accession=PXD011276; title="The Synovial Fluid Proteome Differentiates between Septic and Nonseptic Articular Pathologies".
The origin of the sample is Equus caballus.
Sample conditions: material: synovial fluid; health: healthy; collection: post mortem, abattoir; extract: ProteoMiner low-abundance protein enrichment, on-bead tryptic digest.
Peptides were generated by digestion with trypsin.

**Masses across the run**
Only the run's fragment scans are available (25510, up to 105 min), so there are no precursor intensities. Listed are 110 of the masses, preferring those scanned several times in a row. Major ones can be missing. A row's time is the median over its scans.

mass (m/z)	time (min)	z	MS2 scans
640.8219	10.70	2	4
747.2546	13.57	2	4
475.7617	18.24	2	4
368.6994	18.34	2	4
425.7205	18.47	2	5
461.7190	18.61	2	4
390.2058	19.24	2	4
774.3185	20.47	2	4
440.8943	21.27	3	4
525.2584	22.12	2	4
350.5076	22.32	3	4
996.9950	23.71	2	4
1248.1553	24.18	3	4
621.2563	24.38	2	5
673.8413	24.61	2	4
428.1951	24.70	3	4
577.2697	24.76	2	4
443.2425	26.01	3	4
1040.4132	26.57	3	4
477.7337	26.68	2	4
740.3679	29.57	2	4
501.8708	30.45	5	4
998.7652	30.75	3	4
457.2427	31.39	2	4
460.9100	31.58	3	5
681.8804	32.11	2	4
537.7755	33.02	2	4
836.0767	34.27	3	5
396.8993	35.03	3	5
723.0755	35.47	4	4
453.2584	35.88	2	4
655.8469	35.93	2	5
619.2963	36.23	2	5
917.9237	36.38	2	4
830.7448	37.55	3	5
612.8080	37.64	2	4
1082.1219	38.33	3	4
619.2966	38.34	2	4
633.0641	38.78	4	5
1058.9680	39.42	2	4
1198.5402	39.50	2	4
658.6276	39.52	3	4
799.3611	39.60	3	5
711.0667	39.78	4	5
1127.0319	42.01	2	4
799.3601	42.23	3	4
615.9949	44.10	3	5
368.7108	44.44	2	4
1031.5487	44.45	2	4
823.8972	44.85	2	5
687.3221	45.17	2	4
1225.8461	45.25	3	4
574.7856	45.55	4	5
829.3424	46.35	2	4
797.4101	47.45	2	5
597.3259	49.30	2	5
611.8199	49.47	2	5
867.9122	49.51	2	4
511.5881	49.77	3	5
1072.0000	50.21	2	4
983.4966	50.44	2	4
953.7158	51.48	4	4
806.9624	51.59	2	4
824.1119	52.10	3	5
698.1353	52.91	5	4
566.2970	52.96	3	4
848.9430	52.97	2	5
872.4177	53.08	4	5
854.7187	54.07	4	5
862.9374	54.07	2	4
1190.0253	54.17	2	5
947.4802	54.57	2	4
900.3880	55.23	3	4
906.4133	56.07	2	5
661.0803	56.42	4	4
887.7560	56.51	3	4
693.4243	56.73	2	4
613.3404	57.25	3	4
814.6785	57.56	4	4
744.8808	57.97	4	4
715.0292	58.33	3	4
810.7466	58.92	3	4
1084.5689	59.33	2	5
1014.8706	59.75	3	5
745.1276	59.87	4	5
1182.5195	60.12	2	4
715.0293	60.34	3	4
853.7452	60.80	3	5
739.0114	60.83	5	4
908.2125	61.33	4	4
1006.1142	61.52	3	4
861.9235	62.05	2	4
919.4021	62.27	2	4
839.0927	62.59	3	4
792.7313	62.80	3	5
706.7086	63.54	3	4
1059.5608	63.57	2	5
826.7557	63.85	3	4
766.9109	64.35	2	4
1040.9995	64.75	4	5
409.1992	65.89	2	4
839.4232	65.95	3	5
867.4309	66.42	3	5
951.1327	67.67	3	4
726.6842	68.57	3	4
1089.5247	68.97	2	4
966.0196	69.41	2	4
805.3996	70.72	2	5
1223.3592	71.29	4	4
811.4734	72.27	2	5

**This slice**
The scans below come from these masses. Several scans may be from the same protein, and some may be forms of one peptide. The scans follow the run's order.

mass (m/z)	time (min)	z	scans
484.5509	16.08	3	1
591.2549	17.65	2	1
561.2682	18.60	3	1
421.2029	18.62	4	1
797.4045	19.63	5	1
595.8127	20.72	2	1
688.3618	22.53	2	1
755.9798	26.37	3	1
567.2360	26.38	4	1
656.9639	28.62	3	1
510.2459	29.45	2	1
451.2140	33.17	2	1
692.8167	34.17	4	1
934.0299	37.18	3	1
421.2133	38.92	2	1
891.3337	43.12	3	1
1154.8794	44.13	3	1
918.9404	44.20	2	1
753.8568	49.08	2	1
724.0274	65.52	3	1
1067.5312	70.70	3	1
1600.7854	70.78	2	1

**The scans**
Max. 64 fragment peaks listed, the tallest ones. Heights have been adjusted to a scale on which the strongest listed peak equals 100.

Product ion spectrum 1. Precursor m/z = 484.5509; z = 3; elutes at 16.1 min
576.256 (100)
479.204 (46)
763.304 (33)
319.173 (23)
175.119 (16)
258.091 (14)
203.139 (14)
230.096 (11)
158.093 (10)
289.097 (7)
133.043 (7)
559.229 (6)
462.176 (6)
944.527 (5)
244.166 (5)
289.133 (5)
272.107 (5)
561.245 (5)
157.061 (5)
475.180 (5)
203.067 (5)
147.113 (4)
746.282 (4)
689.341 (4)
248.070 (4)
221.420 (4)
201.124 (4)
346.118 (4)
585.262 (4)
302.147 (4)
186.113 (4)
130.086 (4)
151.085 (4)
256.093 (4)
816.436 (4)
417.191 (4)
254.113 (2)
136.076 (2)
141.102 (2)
Possible identities: {"KC[Carbamidomethyl]QGSSDLPC[Carbamidomethyl]SGR": "very strong, 99%"}
Protein: Integrin beta-like protein 1 (ITGBL1, A0A9L0SZM1)
Peaks accounted for: 133.04 is Imm-C(cam); 151.09 is y3-H2O++; 158.09 is y1-NH3+; 175.12 is y1+; 203.07 is int SD; 230.10 is int PC[Carbamidomethyl]-CO; 248.07 is int C[Carbamidomethyl]S; 258.09 is int PC[Carbamidomethyl]; 272.11 is b2-NH3+; 289.10 is int C[Carbamidomethyl]Q; 289.13 is b2+; 302.15 is y3-NH3+; 319.17 is y3+; 346.12 is int C[Carbamidomethyl]QG; 417.19 is b3+; 462.18 is y4-NH3+; 479.20 is y4+; 559.23 is y5-NH3+; 561.25 is b5+; 576.26 is y5+; 689.34 is y6+; 746.28 is b7-NH3+; 763.30 is b7+

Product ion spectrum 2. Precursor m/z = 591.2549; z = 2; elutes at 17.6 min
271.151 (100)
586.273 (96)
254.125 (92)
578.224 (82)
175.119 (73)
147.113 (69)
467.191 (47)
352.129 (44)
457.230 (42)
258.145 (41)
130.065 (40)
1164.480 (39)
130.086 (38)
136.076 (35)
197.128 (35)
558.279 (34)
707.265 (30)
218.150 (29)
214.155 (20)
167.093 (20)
Possible identities: no peptide assigned

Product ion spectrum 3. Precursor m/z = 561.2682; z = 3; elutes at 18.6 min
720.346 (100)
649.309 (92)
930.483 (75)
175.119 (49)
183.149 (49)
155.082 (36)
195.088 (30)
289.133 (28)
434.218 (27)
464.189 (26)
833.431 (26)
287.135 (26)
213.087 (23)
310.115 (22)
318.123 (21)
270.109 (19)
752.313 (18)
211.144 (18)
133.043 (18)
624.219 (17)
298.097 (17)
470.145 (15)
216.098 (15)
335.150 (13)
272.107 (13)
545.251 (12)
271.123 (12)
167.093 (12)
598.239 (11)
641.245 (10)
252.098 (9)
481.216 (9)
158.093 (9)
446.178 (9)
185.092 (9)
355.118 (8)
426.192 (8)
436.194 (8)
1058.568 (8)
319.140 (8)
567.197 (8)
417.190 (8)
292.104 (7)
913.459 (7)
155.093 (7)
Possible identities: {"GPDGHC[Carbamidomethyl]KPLASQVC[Carbamidomethyl]R": "very strong, 99%"}
Protein: Coagulation factor XII (F12, F7DGR1)
Peaks accounted for: 133.04 is Imm-C(cam); 155.08 is b2+; 158.09 is y1-NH3+; 167.09 is int GH-CO; 175.12 is y1+; 183.15 is int PL-CO; 185.09 is int PD-CO; 195.09 is int GH; 211.14 is int PL; 213.09 is int PD; 216.10 is int SQ; 252.10 is b3-H2O+; 270.11 is b3+; 287.14 is int ASQ; 289.13 is int C[Carbamidomethyl]K; 298.10 is int HC[Carbamidomethyl]; 310.12 is int DGH; 318.12 is y2-NH3+; 335.15 is y2+; 355.12 is int GHC[Carbamidomethyl]; 417.19 is y3-NH3+; 426.19 is int HC[Carbamidomethyl]K; 434.22 is y3+; 436.19 is a5+; 446.18 is b5-H2O+; 464.19 is b5+; 470.15 is int DGHC[Carbamidomethyl]; 545.25 is y4-NH3+; 567.20 is int PDGHC[Carbamidomethyl]; 624.22 is b6+; 649.31 is y5+; 720.35 is y6+; 752.31 is b7+; 833.43 is y7+; 913.46 is y8-NH3+; 930.48 is y8+; 1058.57 is y9+

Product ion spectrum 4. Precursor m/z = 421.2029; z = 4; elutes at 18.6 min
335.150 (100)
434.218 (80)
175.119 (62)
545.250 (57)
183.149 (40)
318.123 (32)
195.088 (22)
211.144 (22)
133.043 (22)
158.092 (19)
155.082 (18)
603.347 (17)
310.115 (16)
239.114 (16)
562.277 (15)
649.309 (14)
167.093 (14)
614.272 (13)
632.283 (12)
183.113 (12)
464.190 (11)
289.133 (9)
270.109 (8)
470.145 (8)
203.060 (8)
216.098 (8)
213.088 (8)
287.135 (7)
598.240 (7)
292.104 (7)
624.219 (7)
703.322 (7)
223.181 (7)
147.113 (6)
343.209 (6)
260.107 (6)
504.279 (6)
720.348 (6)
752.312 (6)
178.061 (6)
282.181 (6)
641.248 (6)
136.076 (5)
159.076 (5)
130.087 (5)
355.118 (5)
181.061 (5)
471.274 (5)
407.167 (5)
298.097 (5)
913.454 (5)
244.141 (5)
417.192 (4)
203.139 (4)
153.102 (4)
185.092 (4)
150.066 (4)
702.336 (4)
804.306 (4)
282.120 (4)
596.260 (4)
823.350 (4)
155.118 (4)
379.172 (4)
Same neutral mass as scan 3, at another charge and at about the same time. Shared peaks include that scan's b5+, b6+, b7+, y1+, y2+, y3+, y5+ and y6+.
Possible identities: {"GPDGHC[Carbamidomethyl]KPLASQVC[Carbamidomethyl]R": "very strong, 99%"}
Protein: Coagulation factor XII (F12, F7DGR1)
Peaks accounted for: 133.04 is Imm-C(cam); 155.08 is b2+; 158.09 is y1-NH3+; 159.08 is int AS; 167.09 is int GH-CO; 175.12 is y1+; 183.15 is int PL-CO; 185.09 is int PD-CO; 195.09 is int GH; 211.14 is int PL; 213.09 is int PD; 216.10 is int SQ; 260.11 is int VC[Carbamidomethyl]; 270.11 is b3+; 282.18 is int PLA; 287.14 is int ASQ; 289.13 is int C[Carbamidomethyl]K; 298.10 is int HC[Carbamidomethyl]; 310.12 is int DGH; 318.12 is y2-NH3+; 335.15 is y2+; 355.12 is int GHC[Carbamidomethyl]; 407.17 is int PDGH; 417.19 is y3-NH3+; 434.22 is y3+; 464.19 is b5+; 470.15 is int DGHC[Carbamidomethyl]; 545.25 is y4-NH3+; 562.28 is y4+; 624.22 is b6+; 632.28 is y5-NH3+; 649.31 is y5+; 702.34 is y6-H2O+; 703.32 is y6-NH3+; 720.35 is y6+; 752.31 is b7+; 913.45 is y8-NH3+

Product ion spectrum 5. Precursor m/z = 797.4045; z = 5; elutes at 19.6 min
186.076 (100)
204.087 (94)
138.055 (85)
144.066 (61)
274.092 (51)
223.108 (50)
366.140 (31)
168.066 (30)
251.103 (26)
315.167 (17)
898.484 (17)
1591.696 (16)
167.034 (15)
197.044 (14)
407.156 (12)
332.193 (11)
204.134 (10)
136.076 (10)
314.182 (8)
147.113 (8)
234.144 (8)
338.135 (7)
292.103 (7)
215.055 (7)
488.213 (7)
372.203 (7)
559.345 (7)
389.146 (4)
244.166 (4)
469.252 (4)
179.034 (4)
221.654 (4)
Possible identities: none found

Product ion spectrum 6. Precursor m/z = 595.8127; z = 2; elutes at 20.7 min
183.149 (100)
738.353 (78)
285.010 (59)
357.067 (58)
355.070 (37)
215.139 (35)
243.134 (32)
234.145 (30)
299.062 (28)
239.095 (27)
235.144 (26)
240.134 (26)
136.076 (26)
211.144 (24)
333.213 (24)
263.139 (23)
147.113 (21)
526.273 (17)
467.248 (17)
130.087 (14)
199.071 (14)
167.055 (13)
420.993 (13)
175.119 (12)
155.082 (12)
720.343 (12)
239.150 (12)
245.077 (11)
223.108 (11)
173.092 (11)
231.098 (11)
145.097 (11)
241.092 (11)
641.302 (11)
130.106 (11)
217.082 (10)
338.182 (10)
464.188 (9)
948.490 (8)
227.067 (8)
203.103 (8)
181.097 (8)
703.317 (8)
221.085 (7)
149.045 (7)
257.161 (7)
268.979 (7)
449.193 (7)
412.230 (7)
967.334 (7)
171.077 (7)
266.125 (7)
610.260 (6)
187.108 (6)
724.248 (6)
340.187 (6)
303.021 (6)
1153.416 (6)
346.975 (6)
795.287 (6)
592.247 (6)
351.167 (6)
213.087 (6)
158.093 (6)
Possible identities: {"IEPIPDNHQK": "very strong, 99%"}
Protein: Immunoglobulin heavy constant mu (IGHM, A0A3Q2I9S7) (or a close relative)
Peaks accounted for: 130.09 is y1-NH3+; 147.11 is y1+; 215.14 is a2+; 243.13 is b2+; 257.16 is y2-H2O+; 340.19 is b3+; 412.23 is y3+; 464.19 is int PDNH; 526.27 is y4+; 592.25 is int PDNHQ; 641.30 is y5+; 720.34 is y6-H2O+; 738.35 is y6+; 948.49 is y8+
Another precursor seems to contribute: NTDGDKWGDAC[Carbamidomethyl]DNC[Carbamidomethyl]R, charge 3, m/z 595.23; its peaks: 175.12 is y1+; 449.19 is y3+; 724.25 is y5+; 795.29 is y6+; 967.33 is y8+; 1153.42 is y9+

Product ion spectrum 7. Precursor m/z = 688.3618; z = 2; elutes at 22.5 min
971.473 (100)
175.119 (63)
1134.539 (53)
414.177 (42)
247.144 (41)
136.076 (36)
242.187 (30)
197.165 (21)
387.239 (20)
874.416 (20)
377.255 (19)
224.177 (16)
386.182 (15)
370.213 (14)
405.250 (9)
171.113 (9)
Possible identities: {"KIYPTVNC[Carbamidomethyl]QPR": "strong, 90%"}
Protein: Thiol proteinase inhibitor (KNG1, A0A5F5PUE2)
Peaks accounted for: 136.08 is Imm-Y; 175.12 is y1+; 224.18 is b2-H2O+; 242.19 is b2+; 377.26 is a3+; 387.24 is b3-H2O+; 405.25 is b3+; 874.42 is y7+; 971.47 is y8+; 1134.54 is y9+

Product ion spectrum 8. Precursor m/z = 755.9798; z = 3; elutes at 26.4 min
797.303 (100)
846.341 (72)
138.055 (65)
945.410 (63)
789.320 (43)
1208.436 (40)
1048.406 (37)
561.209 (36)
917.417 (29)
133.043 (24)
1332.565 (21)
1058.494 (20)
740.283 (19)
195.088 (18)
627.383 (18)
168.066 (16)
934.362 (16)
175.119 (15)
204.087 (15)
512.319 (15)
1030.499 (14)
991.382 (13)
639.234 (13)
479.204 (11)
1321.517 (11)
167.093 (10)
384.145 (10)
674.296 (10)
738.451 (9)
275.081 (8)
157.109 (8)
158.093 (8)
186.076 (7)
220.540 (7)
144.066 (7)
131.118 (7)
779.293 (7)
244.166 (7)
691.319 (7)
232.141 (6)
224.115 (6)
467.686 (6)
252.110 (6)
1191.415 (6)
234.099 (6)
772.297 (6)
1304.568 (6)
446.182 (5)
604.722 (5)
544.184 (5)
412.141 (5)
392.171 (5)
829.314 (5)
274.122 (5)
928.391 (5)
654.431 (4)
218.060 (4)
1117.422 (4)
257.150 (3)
Possible identities: {"RC[Carbamidomethyl]EDLDGVIC[Carbamidomethyl]GGHGTC[Carbamidomethyl]SC[Carbamidomethyl]GR": "very strong, 99%"}
Protein: Integrin beta-like protein 1 (ITGBL1, A0A9L0SZM1)
Peaks accounted for: 133.04 is Imm-C(cam); 157.11 is y1-H2O+; 158.09 is y1-NH3+; 167.09 is int GH-CO; 175.12 is y1+; 195.09 is int GH; 218.06 is int C[Carbamidomethyl]G; 232.14 is y2+; 252.11 is int GGH; 274.12 is int IC[Carbamidomethyl]; 275.08 is int C[Carbamidomethyl]GG; 392.17 is y3+; 412.14 is int C[Carbamidomethyl]GGH; 446.18 is b3+; 467.69 is y8++; 479.20 is y4+; 544.18 is b4-NH3+; 561.21 is b4+; 604.72 is y11++; 639.23 is y5+; 674.30 is b5+; 740.28 is y6+; 772.30 is b6-NH3+; 779.29 is y7-H2O+; 789.32 is b6+; 797.30 is y7+; 829.31 is b7-NH3+; 846.34 is b7+; 917.42 is a8+; 928.39 is b8-NH3+; 934.36 is y8+; 945.41 is b8+; 991.38 is y9+; 1030.50 is a9+; 1048.41 is y10+; 1058.49 is b9+; 1191.42 is y11-NH3+; 1208.44 is y11+; 1304.57 is a12+; 1321.52 is y12+; 1332.57 is b12+

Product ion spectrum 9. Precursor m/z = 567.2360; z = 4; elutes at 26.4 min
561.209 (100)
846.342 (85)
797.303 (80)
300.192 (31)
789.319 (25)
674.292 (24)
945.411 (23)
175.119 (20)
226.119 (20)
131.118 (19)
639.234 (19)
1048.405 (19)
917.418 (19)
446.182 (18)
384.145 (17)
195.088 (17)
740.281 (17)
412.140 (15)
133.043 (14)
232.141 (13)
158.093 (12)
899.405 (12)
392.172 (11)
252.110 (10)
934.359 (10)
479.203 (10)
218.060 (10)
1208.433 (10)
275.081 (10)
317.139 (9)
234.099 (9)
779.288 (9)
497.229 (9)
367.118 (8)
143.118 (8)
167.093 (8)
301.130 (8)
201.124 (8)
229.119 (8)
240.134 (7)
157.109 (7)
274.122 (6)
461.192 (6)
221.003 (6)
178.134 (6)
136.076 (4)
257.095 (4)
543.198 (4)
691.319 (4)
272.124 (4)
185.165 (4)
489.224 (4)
Same neutral mass as scan 8, at another charge and at about the same time. Shared peaks include that scan's y3+, y4+, y5+, y6+, y7+, y8+, y10+ and y11+.
Possible identities: {"RC[Carbamidomethyl]EDLDGVIC[Carbamidomethyl]GGHGTC[Carbamidomethyl]SC[Carbamidomethyl]GR": "very strong, 99%"}
Protein: Integrin beta-like protein 1 (ITGBL1, A0A9L0SZM1)
Peaks accounted for: 133.04 is Imm-C(cam); 157.11 is y1-H2O+; 158.09 is y1-NH3+; 167.09 is int GH-CO; 175.12 is y1+; 195.09 is int GH; 201.12 is int DL-CO; 218.06 is int C[Carbamidomethyl]G; 229.12 is int DL; 232.14 is y2+; 252.11 is int GGH; 272.12 is int DGV; 274.12 is int IC[Carbamidomethyl]; 275.08 is int C[Carbamidomethyl]GG; 317.14 is b2+; 392.17 is y3+; 412.14 is int C[Carbamidomethyl]GGH; 446.18 is b3+; 461.19 is y4-H2O+; 479.20 is y4+; 543.20 is b4-H2O+; 561.21 is b4+; 639.23 is y5+; 674.29 is b5+; 740.28 is y6+; 779.29 is y7-H2O+; 789.32 is b6+; 797.30 is y7+; 846.34 is b7+; 917.42 is a8+; 934.36 is y8+; 945.41 is b8+; 1048.41 is y10+; 1208.43 is y11+

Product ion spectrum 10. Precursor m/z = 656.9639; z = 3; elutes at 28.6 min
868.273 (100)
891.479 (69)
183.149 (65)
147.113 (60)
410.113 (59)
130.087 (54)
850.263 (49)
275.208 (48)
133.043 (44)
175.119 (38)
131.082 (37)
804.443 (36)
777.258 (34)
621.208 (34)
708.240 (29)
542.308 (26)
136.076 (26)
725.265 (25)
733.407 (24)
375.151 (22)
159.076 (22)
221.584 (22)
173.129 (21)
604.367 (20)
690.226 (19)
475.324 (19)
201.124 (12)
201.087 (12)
Possible identities: {"C[Pyro-carbamidomethyl]EHPNSC[Carbamidomethyl]PLSAEESIKK": "moderate, 70%"}
Protein: Integrin beta-like protein 1 (ITGBL1, A0A9L0SZM1), if the peptide is right
Peaks accounted for: 130.09 is y1-NH3+; 131.08 is int SA-CO; 133.04 is Imm-C(cam); 147.11 is y1+; 159.08 is int SA; 173.13 is int LS-CO; 201.09 is int AE; 201.12 is int LS; 275.21 is y2+; 410.11 is b3+; 475.32 is y4+; 542.31 is y10-H2O++; 604.37 is y5+; 621.21 is b5+; 690.23 is b6-H2O+; 708.24 is b6+; 733.41 is y6+; 804.44 is y7+; 850.26 is b7-H2O+; 868.27 is b7+; 891.48 is y8+

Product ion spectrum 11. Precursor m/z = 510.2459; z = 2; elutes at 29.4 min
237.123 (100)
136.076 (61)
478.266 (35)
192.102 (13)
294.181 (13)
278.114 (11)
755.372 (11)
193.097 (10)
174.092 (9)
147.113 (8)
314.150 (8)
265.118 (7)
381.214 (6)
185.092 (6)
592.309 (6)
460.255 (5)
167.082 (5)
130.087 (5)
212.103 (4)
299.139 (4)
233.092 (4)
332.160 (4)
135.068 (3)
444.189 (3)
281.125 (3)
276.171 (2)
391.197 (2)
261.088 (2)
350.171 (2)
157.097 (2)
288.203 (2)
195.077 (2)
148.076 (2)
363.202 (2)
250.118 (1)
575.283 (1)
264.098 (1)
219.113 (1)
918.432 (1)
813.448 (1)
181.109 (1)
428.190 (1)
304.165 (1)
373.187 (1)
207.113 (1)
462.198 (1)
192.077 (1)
Possible identities: {"TYYNPSFK": "very strong, 99%"}
Protein: Ig-like domain-containing protein (A0A5F5PHD0)
Peaks accounted for: 130.09 is y1-NH3+; 136.08 is Imm-Y; 147.11 is y1+; 157.10 is int PS-CO; 167.08 is int PS-H2O; 185.09 is int PS; 212.10 is int NP; 237.12 is a2+; 250.12 is int YN-CO; 265.12 is b2+; 276.17 is y2-H2O+; 278.11 is int YN; 294.18 is y2+; 314.15 is int PSF-H2O; 332.16 is int PSF; 363.20 is y3-H2O+; 381.21 is y3+; 460.26 is y4-H2O+; 462.20 is int YNPS; 478.27 is y4+; 575.28 is y5-NH3+; 592.31 is y5+; 755.37 is y6+; 918.43 is y7+

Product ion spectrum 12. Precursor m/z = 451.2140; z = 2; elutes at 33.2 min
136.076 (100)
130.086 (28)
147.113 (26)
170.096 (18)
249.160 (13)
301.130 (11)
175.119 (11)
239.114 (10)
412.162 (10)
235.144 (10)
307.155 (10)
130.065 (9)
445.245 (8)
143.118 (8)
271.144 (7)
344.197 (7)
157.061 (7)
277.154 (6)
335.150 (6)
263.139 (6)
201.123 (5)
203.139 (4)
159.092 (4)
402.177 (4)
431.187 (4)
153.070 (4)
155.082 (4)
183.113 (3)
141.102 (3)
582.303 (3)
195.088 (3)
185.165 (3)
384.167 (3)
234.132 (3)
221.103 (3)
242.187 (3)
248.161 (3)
Possible identities: none found

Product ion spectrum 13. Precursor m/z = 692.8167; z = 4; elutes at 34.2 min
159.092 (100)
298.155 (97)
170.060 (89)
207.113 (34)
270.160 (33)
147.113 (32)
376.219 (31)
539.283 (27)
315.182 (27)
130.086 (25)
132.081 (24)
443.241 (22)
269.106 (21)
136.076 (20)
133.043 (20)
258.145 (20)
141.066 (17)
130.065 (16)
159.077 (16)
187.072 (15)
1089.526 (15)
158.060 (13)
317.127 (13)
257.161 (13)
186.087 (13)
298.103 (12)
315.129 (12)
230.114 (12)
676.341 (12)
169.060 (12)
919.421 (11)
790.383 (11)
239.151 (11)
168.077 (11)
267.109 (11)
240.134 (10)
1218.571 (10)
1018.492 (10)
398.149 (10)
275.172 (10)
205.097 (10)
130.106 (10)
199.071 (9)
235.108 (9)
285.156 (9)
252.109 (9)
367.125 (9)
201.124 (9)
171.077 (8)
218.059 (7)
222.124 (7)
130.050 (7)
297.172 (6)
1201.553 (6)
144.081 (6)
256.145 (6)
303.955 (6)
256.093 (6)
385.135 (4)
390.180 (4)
Possible identities: {"WQQGTTFTC[Carbamidomethyl]GVM[Oxidation]HEAVENHYTQK": "moderate, 75%", "WQQGTTFTC[Carbamidomethyl]GVMH[Oxidation]EAVENHYTQK": "very weak, 5%", "W[Oxidation]QQGTTFTC[Carbamidomethyl]GVMHEAVENHYTQK": "very weak, 5%"}
The doubt is over which residue is modified.
Protein: Immunoglobulin heavy constant mu (IGHM, A0A3Q2I9S7)
Fragments explained for the first candidate: 130.09 is y1-NH3+; 133.04 is Imm-C(cam); 136.08 is Imm-Y; 147.11 is y1+; 159.09 is Imm-W; 257.16 is y2-H2O+; 258.15 is y2-NH3+; 275.17 is y2+; 317.13 is int C[Carbamidomethyl]GV; 376.22 is y3+; 539.28 is y4+; 676.34 is y5+; 790.38 is y6+; 919.42 is y7+; 1018.49 is y8+; 1089.53 is y9+; 1201.55 is y10-NH3+; 1218.57 is y10+

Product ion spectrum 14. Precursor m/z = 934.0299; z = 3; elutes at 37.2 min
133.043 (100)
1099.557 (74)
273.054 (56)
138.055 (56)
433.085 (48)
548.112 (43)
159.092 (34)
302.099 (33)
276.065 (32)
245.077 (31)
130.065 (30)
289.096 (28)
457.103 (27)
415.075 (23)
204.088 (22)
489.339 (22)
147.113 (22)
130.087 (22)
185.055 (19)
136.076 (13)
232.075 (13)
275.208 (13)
Possible identities: {"C[Pyro-carbamidomethyl]EC[Carbamidomethyl]DEGWSGDAC[Carbamidomethyl]QYPTHC[Carbamidomethyl]DLTKK": "weak, 40%"}
Protein: Integrin beta-like protein 1 (ITGBL1, A0A9L0SZM1), if the peptide is right
Peaks accounted for: 130.09 is y1-NH3+; 133.04 is Imm-C(cam); 136.08 is Imm-Y; 147.11 is y1+; 159.09 is Imm-W; 232.08 is int AC[Carbamidomethyl]; 245.08 is int DE; 273.05 is b2+; 275.21 is y2+; 276.07 is int C[Carbamidomethyl]D; 289.10 is int C[Carbamidomethyl]Q; 302.10 is int DEG; 415.08 is b3-H2O+; 433.09 is b3+; 489.34 is y4+; 548.11 is b4+; 1099.56 is y9+

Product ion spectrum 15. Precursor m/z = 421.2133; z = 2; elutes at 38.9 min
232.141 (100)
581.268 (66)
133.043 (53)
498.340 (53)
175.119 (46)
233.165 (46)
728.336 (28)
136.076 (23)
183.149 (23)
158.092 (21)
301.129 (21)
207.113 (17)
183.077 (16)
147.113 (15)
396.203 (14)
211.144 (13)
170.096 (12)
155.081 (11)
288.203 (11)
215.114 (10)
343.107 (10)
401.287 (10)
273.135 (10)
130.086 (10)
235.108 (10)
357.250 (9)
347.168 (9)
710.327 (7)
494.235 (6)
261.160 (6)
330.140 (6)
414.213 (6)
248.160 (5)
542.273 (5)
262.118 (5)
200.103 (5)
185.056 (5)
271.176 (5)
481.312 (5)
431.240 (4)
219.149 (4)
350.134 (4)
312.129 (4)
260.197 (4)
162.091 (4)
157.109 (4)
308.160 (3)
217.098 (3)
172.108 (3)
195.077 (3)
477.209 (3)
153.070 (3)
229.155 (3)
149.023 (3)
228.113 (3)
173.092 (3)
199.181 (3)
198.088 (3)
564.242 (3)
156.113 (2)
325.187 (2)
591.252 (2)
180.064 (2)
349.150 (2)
Possible identities: {"IFSFDGR": "very strong, 98%"}
Protein: Collagen alpha-1(XVIII) chain (COL18A1, F6XNR9)
Peaks accounted for: 157.11 is y1-H2O+; 158.09 is y1-NH3+; 175.12 is y1+; 207.11 is int FS-CO; 215.11 is y2-NH3+; 217.10 is int FS-H2O; 232.14 is y2+; 233.17 is a2+; 235.11 is int FS; 261.16 is b2+; 330.14 is y3-NH3+; 347.17 is y3+; 350.13 is int SFD; 477.21 is y4-NH3+; 494.24 is y4+; 564.24 is y5-NH3+; 581.27 is y5+; 710.33 is y6-H2O+; 728.34 is y6+

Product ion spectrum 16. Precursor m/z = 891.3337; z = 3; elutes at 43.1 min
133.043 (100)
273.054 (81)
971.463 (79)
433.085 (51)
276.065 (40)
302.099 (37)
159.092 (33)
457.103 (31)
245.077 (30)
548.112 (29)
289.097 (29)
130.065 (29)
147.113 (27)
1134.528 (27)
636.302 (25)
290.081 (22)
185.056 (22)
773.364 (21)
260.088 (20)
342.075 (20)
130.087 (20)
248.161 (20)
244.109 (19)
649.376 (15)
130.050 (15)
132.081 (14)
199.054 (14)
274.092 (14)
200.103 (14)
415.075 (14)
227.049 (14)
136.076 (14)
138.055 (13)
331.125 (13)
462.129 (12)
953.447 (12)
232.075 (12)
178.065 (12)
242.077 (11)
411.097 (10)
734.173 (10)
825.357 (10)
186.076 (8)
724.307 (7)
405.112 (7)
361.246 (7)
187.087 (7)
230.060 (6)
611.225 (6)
Possible identities: {"C[Pyro-carbamidomethyl]EC[Carbamidomethyl]DEGWSGDAC[Carbamidomethyl]QYPTHC[Carbamidomethyl]DLTK": "moderate, 75%"}
Protein: Integrin beta-like protein 1 (ITGBL1, A0A9L0SZM1), if the peptide is right
Peaks accounted for: 130.09 is y1-NH3+; 133.04 is Imm-C(cam); 136.08 is Imm-Y; 147.11 is y1+; 159.09 is Imm-W; 232.08 is int AC[Carbamidomethyl]; 242.08 is int SGD-H2O; 244.11 is int GW; 245.08 is int DE; 248.16 is y2+; 260.09 is int SGD; 273.05 is b2+; 276.07 is int C[Carbamidomethyl]D; 289.10 is int C[Carbamidomethyl]Q; 290.08 is int EC[Carbamidomethyl]; 302.10 is int DEG; 331.13 is int SGDA; 361.25 is y3+; 415.08 is b3-H2O+; 433.09 is b3+; 462.13 is int C[Carbamidomethyl]DEG; 548.11 is b4+; 611.23 is int PTHC[Carbamidomethyl]D; 636.30 is y5+; 724.31 is int PTHC[Carbamidomethyl]DL; 734.17 is b6+; 773.36 is y6+; 953.45 is y8-H2O+; 971.46 is y8+; 1134.53 is y9+

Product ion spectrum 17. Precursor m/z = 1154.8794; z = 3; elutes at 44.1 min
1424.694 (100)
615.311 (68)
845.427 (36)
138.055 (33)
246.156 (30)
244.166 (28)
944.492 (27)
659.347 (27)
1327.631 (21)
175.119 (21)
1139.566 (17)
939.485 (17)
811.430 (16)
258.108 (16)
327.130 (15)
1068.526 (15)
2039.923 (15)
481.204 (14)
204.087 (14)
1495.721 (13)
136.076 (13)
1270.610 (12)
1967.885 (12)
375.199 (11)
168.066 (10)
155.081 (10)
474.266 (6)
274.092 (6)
Possible identities: {"RESLEPVQEAGGQAEAEGEAPGPGGDVWGQVEAR": "strong, 90%"}
Protein: Cell growth regulator with EF hand domain protein 1 (CGREF1, F6RYJ8)
Peaks accounted for: 155.08 is int PG; 175.12 is y1+; 246.16 is y2+; 258.11 is int QE; 327.13 is int PGGD; 375.20 is y3+; 474.27 is y4+; 481.20 is int PGPGGD; 615.31 is b5+; 659.35 is y6+; 811.43 is b7+; 845.43 is y7+; 939.49 is b8+; 944.49 is y8+; 1068.53 is b9+; 1139.57 is b10+; 1270.61 is y12+; 1327.63 is y13+; 1424.69 is y14+; 1495.72 is y15+; 1967.89 is b19+

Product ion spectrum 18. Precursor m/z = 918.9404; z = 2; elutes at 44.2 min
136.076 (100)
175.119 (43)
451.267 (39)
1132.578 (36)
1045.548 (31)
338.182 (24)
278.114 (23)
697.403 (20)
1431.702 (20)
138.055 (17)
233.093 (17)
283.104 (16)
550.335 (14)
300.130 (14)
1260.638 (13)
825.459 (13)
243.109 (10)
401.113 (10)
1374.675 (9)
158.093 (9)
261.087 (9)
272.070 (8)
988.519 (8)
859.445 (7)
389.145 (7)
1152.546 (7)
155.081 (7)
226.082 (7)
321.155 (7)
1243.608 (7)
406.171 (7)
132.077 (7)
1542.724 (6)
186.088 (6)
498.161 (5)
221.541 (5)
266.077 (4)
Possible identities: {"YNQGNQSGYQFVLYR": "very strong, 99%"}
Protein: Thiol proteinase inhibitor (KNG1, A0A5F5PUE2)
Peaks accounted for: 136.08 is Imm-Y; 158.09 is y1-NH3+; 175.12 is y1+; 186.09 is int QG; 243.11 is int NQ; 261.09 is b2-NH3+; 278.11 is b2+; 300.13 is int NQG; 321.16 is y2-NH3+; 338.18 is y2+; 389.15 is b3-NH3+; 406.17 is b3+; 451.27 is y3+; 550.34 is y4+; 697.40 is y5+; 825.46 is y6+; 988.52 is y7+; 1045.55 is y8+; 1132.58 is y9+; 1243.61 is y10-NH3+; 1260.64 is y10+; 1374.68 is y11+; 1431.70 is y12+; 1542.72 is y13-NH3+

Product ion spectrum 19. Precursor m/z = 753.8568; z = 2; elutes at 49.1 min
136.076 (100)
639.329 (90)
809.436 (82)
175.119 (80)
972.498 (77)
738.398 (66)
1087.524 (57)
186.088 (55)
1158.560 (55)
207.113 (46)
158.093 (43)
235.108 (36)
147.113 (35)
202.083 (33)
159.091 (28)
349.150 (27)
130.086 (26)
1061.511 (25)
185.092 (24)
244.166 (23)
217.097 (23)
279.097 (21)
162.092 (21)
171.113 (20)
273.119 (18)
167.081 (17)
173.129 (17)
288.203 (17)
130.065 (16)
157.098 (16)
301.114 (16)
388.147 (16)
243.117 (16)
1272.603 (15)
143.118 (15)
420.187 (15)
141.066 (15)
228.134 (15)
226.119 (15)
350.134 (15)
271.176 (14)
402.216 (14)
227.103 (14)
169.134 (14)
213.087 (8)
Possible identities: {"FSNADYAVGYMLR": "very strong, 99%"}
Protein: Chitinase-3-like protein 1 (CHI3L1, A0A3Q2LG11)
Peaks accounted for: 136.08 is Imm-Y; 143.12 is int AV-CO; 157.10 is int VG; 158.09 is y1-NH3+; 171.11 is int AV; 175.12 is y1+; 186.09 is int NA; 202.08 is int SN; 207.11 is a2+; 217.10 is b2-H2O+; 228.13 is int AVG; 235.11 is b2+; 271.18 is y2-NH3+; 273.12 is int SNA; 279.10 is int DY; 288.20 is y2+; 301.11 is int NAD; 349.15 is b3+; 350.13 is int ADY; 388.15 is int SNAD; 402.22 is y3-NH3+; 420.19 is b4+; 639.33 is y5+; 738.40 is y6+; 809.44 is y7+; 972.50 is y8+; 1087.52 is y9+; 1158.56 is y10+; 1272.60 is y11+

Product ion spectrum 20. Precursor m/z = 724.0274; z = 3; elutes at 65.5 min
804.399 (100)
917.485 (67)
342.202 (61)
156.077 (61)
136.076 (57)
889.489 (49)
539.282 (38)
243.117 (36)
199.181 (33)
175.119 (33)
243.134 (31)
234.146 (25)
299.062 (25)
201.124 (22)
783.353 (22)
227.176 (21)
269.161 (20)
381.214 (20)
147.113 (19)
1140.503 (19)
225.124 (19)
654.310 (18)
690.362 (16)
Possible identities: {"RLDFTGNLIEDIEDGTFSK": "very strong, 99%"}
Protein: Mimecan (OGN, F6PVJ6)
Peaks accounted for: 147.11 is y1+; 199.18 is int LI-CO; 225.12 is int IE-H2O; 227.18 is int LI; 234.15 is y2+; 243.13 is int IE; 381.21 is y3+; 539.28 is y5+; 654.31 is y6+; 690.36 is b6+; 783.35 is y7+; 804.40 is b7+; 889.49 is a8+; 917.49 is b8+; 1140.50 is y10+

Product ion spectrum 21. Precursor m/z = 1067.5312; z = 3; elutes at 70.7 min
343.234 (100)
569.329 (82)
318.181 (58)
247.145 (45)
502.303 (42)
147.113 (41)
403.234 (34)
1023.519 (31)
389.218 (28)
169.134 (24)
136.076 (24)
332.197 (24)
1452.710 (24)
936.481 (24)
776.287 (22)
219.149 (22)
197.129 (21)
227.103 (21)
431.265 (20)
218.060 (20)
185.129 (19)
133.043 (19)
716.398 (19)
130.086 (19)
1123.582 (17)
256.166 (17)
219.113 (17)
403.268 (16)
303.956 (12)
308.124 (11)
Possible identities: {"VFALAPGC[Carbamidomethyl]GTTSDSTVALGC[Carbamidomethyl]LVSGYFPEPVK": "strong, 90%"}
Protein: Immunoglobulin heavy constant mu (IGHM, A0A3Q2I9S7)
Peaks accounted for: 130.09 is y1-NH3+; 133.04 is Imm-C(cam); 136.08 is Imm-Y; 147.11 is y1+; 169.13 is int PV-CO; 185.13 is int AL; 197.13 is int PV; 218.06 is int GC[Carbamidomethyl]; 219.11 is int FA; 219.15 is a2+; 227.10 is int PE; 247.15 is b2+; 256.17 is int ALA; 308.12 is int SGY; 318.18 is b3+; 332.20 is int FAL; 343.23 is y3+; 403.23 is int FALA; 403.27 is a4+; 431.27 is b4+; 502.30 is b5+; 569.33 is y5+; 716.40 is y6+; 936.48 is y8+; 1023.52 is y9+; 1452.71 is y13+

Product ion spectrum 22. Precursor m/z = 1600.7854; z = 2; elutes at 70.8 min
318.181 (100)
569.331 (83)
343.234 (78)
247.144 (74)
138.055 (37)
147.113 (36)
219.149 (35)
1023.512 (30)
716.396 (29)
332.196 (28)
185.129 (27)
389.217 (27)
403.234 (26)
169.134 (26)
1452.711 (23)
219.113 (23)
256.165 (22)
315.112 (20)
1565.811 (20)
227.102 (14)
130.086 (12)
The same neutral mass as scan 21, in a different charge state and at about the same time. Recurring here: that scan's b2+, b3+, y1+, y3+, y5+, y6+, y9+ and y13+.
Possible identities: {"VFALAPGC[Carbamidomethyl]GTTSDSTVALGC[Carbamidomethyl]LVSGYFPEPVK": "strong, 90%"}
Protein: Immunoglobulin heavy constant mu (IGHM, A0A3Q2I9S7)
Peaks accounted for: 130.09 is y1-NH3+; 147.11 is y1+; 185.13 is int AL; 219.11 is int FA; 219.15 is a2+; 227.10 is int PE; 247.14 is b2+; 256.17 is int ALA; 315.11 is int PGC[Carbamidomethyl]; 318.18 is b3+; 332.20 is int FAL; 343.23 is y3+; 403.23 is int FALA; 569.33 is y5+; 716.40 is y6+; 1023.51 is y9+; 1452.71 is y13+; 1565.81 is y14+

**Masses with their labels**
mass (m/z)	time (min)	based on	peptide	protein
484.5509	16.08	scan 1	KC[Carbamidomethyl]QGSSDLPC[Carbamidomethyl]SGR	ITGBL1
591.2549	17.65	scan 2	unassigned	-
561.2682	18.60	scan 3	GPDGHC[Carbamidomethyl]KPLASQVC[Carbamidomethyl]R	F12
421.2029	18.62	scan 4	GPDGHC[Carbamidomethyl]KPLASQVC[Carbamidomethyl]R	F12
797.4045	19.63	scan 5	unassigned	-
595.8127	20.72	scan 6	IEPIPDNHQK	IGHM (or a close relative)
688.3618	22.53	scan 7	KIYPTVNC[Carbamidomethyl]QPR	KNG1
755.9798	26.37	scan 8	RC[Carbamidomethyl]EDLDGVIC[Carbamidomethyl]GGHGTC[Carbamidomethyl]SC[Carbamidomethyl]GR	ITGBL1
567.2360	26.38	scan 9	RC[Carbamidomethyl]EDLDGVIC[Carbamidomethyl]GGHGTC[Carbamidomethyl]SC[Carbamidomethyl]GR	ITGBL1
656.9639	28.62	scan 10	C[Pyro-carbamidomethyl]EHPNSC[Carbamidomethyl]PLSAEESIKK (uncertain)	ITGBL1, if the peptide is right
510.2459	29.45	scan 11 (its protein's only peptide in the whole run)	TYYNPSFK	Ig-like domain-containing protein (A0A5F5PHD0) (rests on one peptide)
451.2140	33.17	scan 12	unassigned	-
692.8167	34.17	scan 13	WQQGTTFTC[Carbamidomethyl]GVM[Oxidation]HEAVENHYTQK (site uncertain)	IGHM
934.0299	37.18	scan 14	C[Pyro-carbamidomethyl]EC[Carbamidomethyl]DEGWSGDAC[Carbamidomethyl]QYPTHC[Carbamidomethyl]DLTKK (only a guess)	ITGBL1, if the peptide is right
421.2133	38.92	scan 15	IFSFDGR	COL18A1
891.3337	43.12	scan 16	C[Pyro-carbamidomethyl]EC[Carbamidomethyl]DEGWSGDAC[Carbamidomethyl]QYPTHC[Carbamidomethyl]DLTK (uncertain)	ITGBL1, if the peptide is right
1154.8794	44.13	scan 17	RESLEPVQEAGGQAEAEGEAPGPGGDVWGQVEAR	CGREF1
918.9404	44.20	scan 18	YNQGNQSGYQFVLYR	KNG1
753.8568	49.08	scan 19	FSNADYAVGYMLR	CHI3L1
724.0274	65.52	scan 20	RLDFTGNLIEDIEDGTFSK	OGN
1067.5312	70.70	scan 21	VFALAPGC[Carbamidomethyl]GTTSDSTVALGC[Carbamidomethyl]LVSGYFPEPVK	IGHM
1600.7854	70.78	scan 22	VFALAPGC[Carbamidomethyl]GTTSDSTVALGC[Carbamidomethyl]LVSGYFPEPVK	IGHM

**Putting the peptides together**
- Scans 1, 8 and 9: 2 peptides of Integrin beta-like protein 1 (ITGBL1, A0A9L0SZM1). These scans cover residues 326-338 and 367-386 of its 494 residues. Scans 10, 14 and 16 may belong here too.
- Scans 6, 13, 21 and 22: 3 peptides of Immunoglobulin heavy constant mu (IGHM, A0A3Q2I9S7). These scans cover residues 36-66, 126-135 and 335-357 of its 453 residues. 1 of the peptides could also come from a close relative.
- Scans 7 and 18: 2 peptides of Thiol proteinase inhibitor (KNG1, A0A5F5PUE2). These scans cover residues 43-57 and 365-375 of its 653 residues.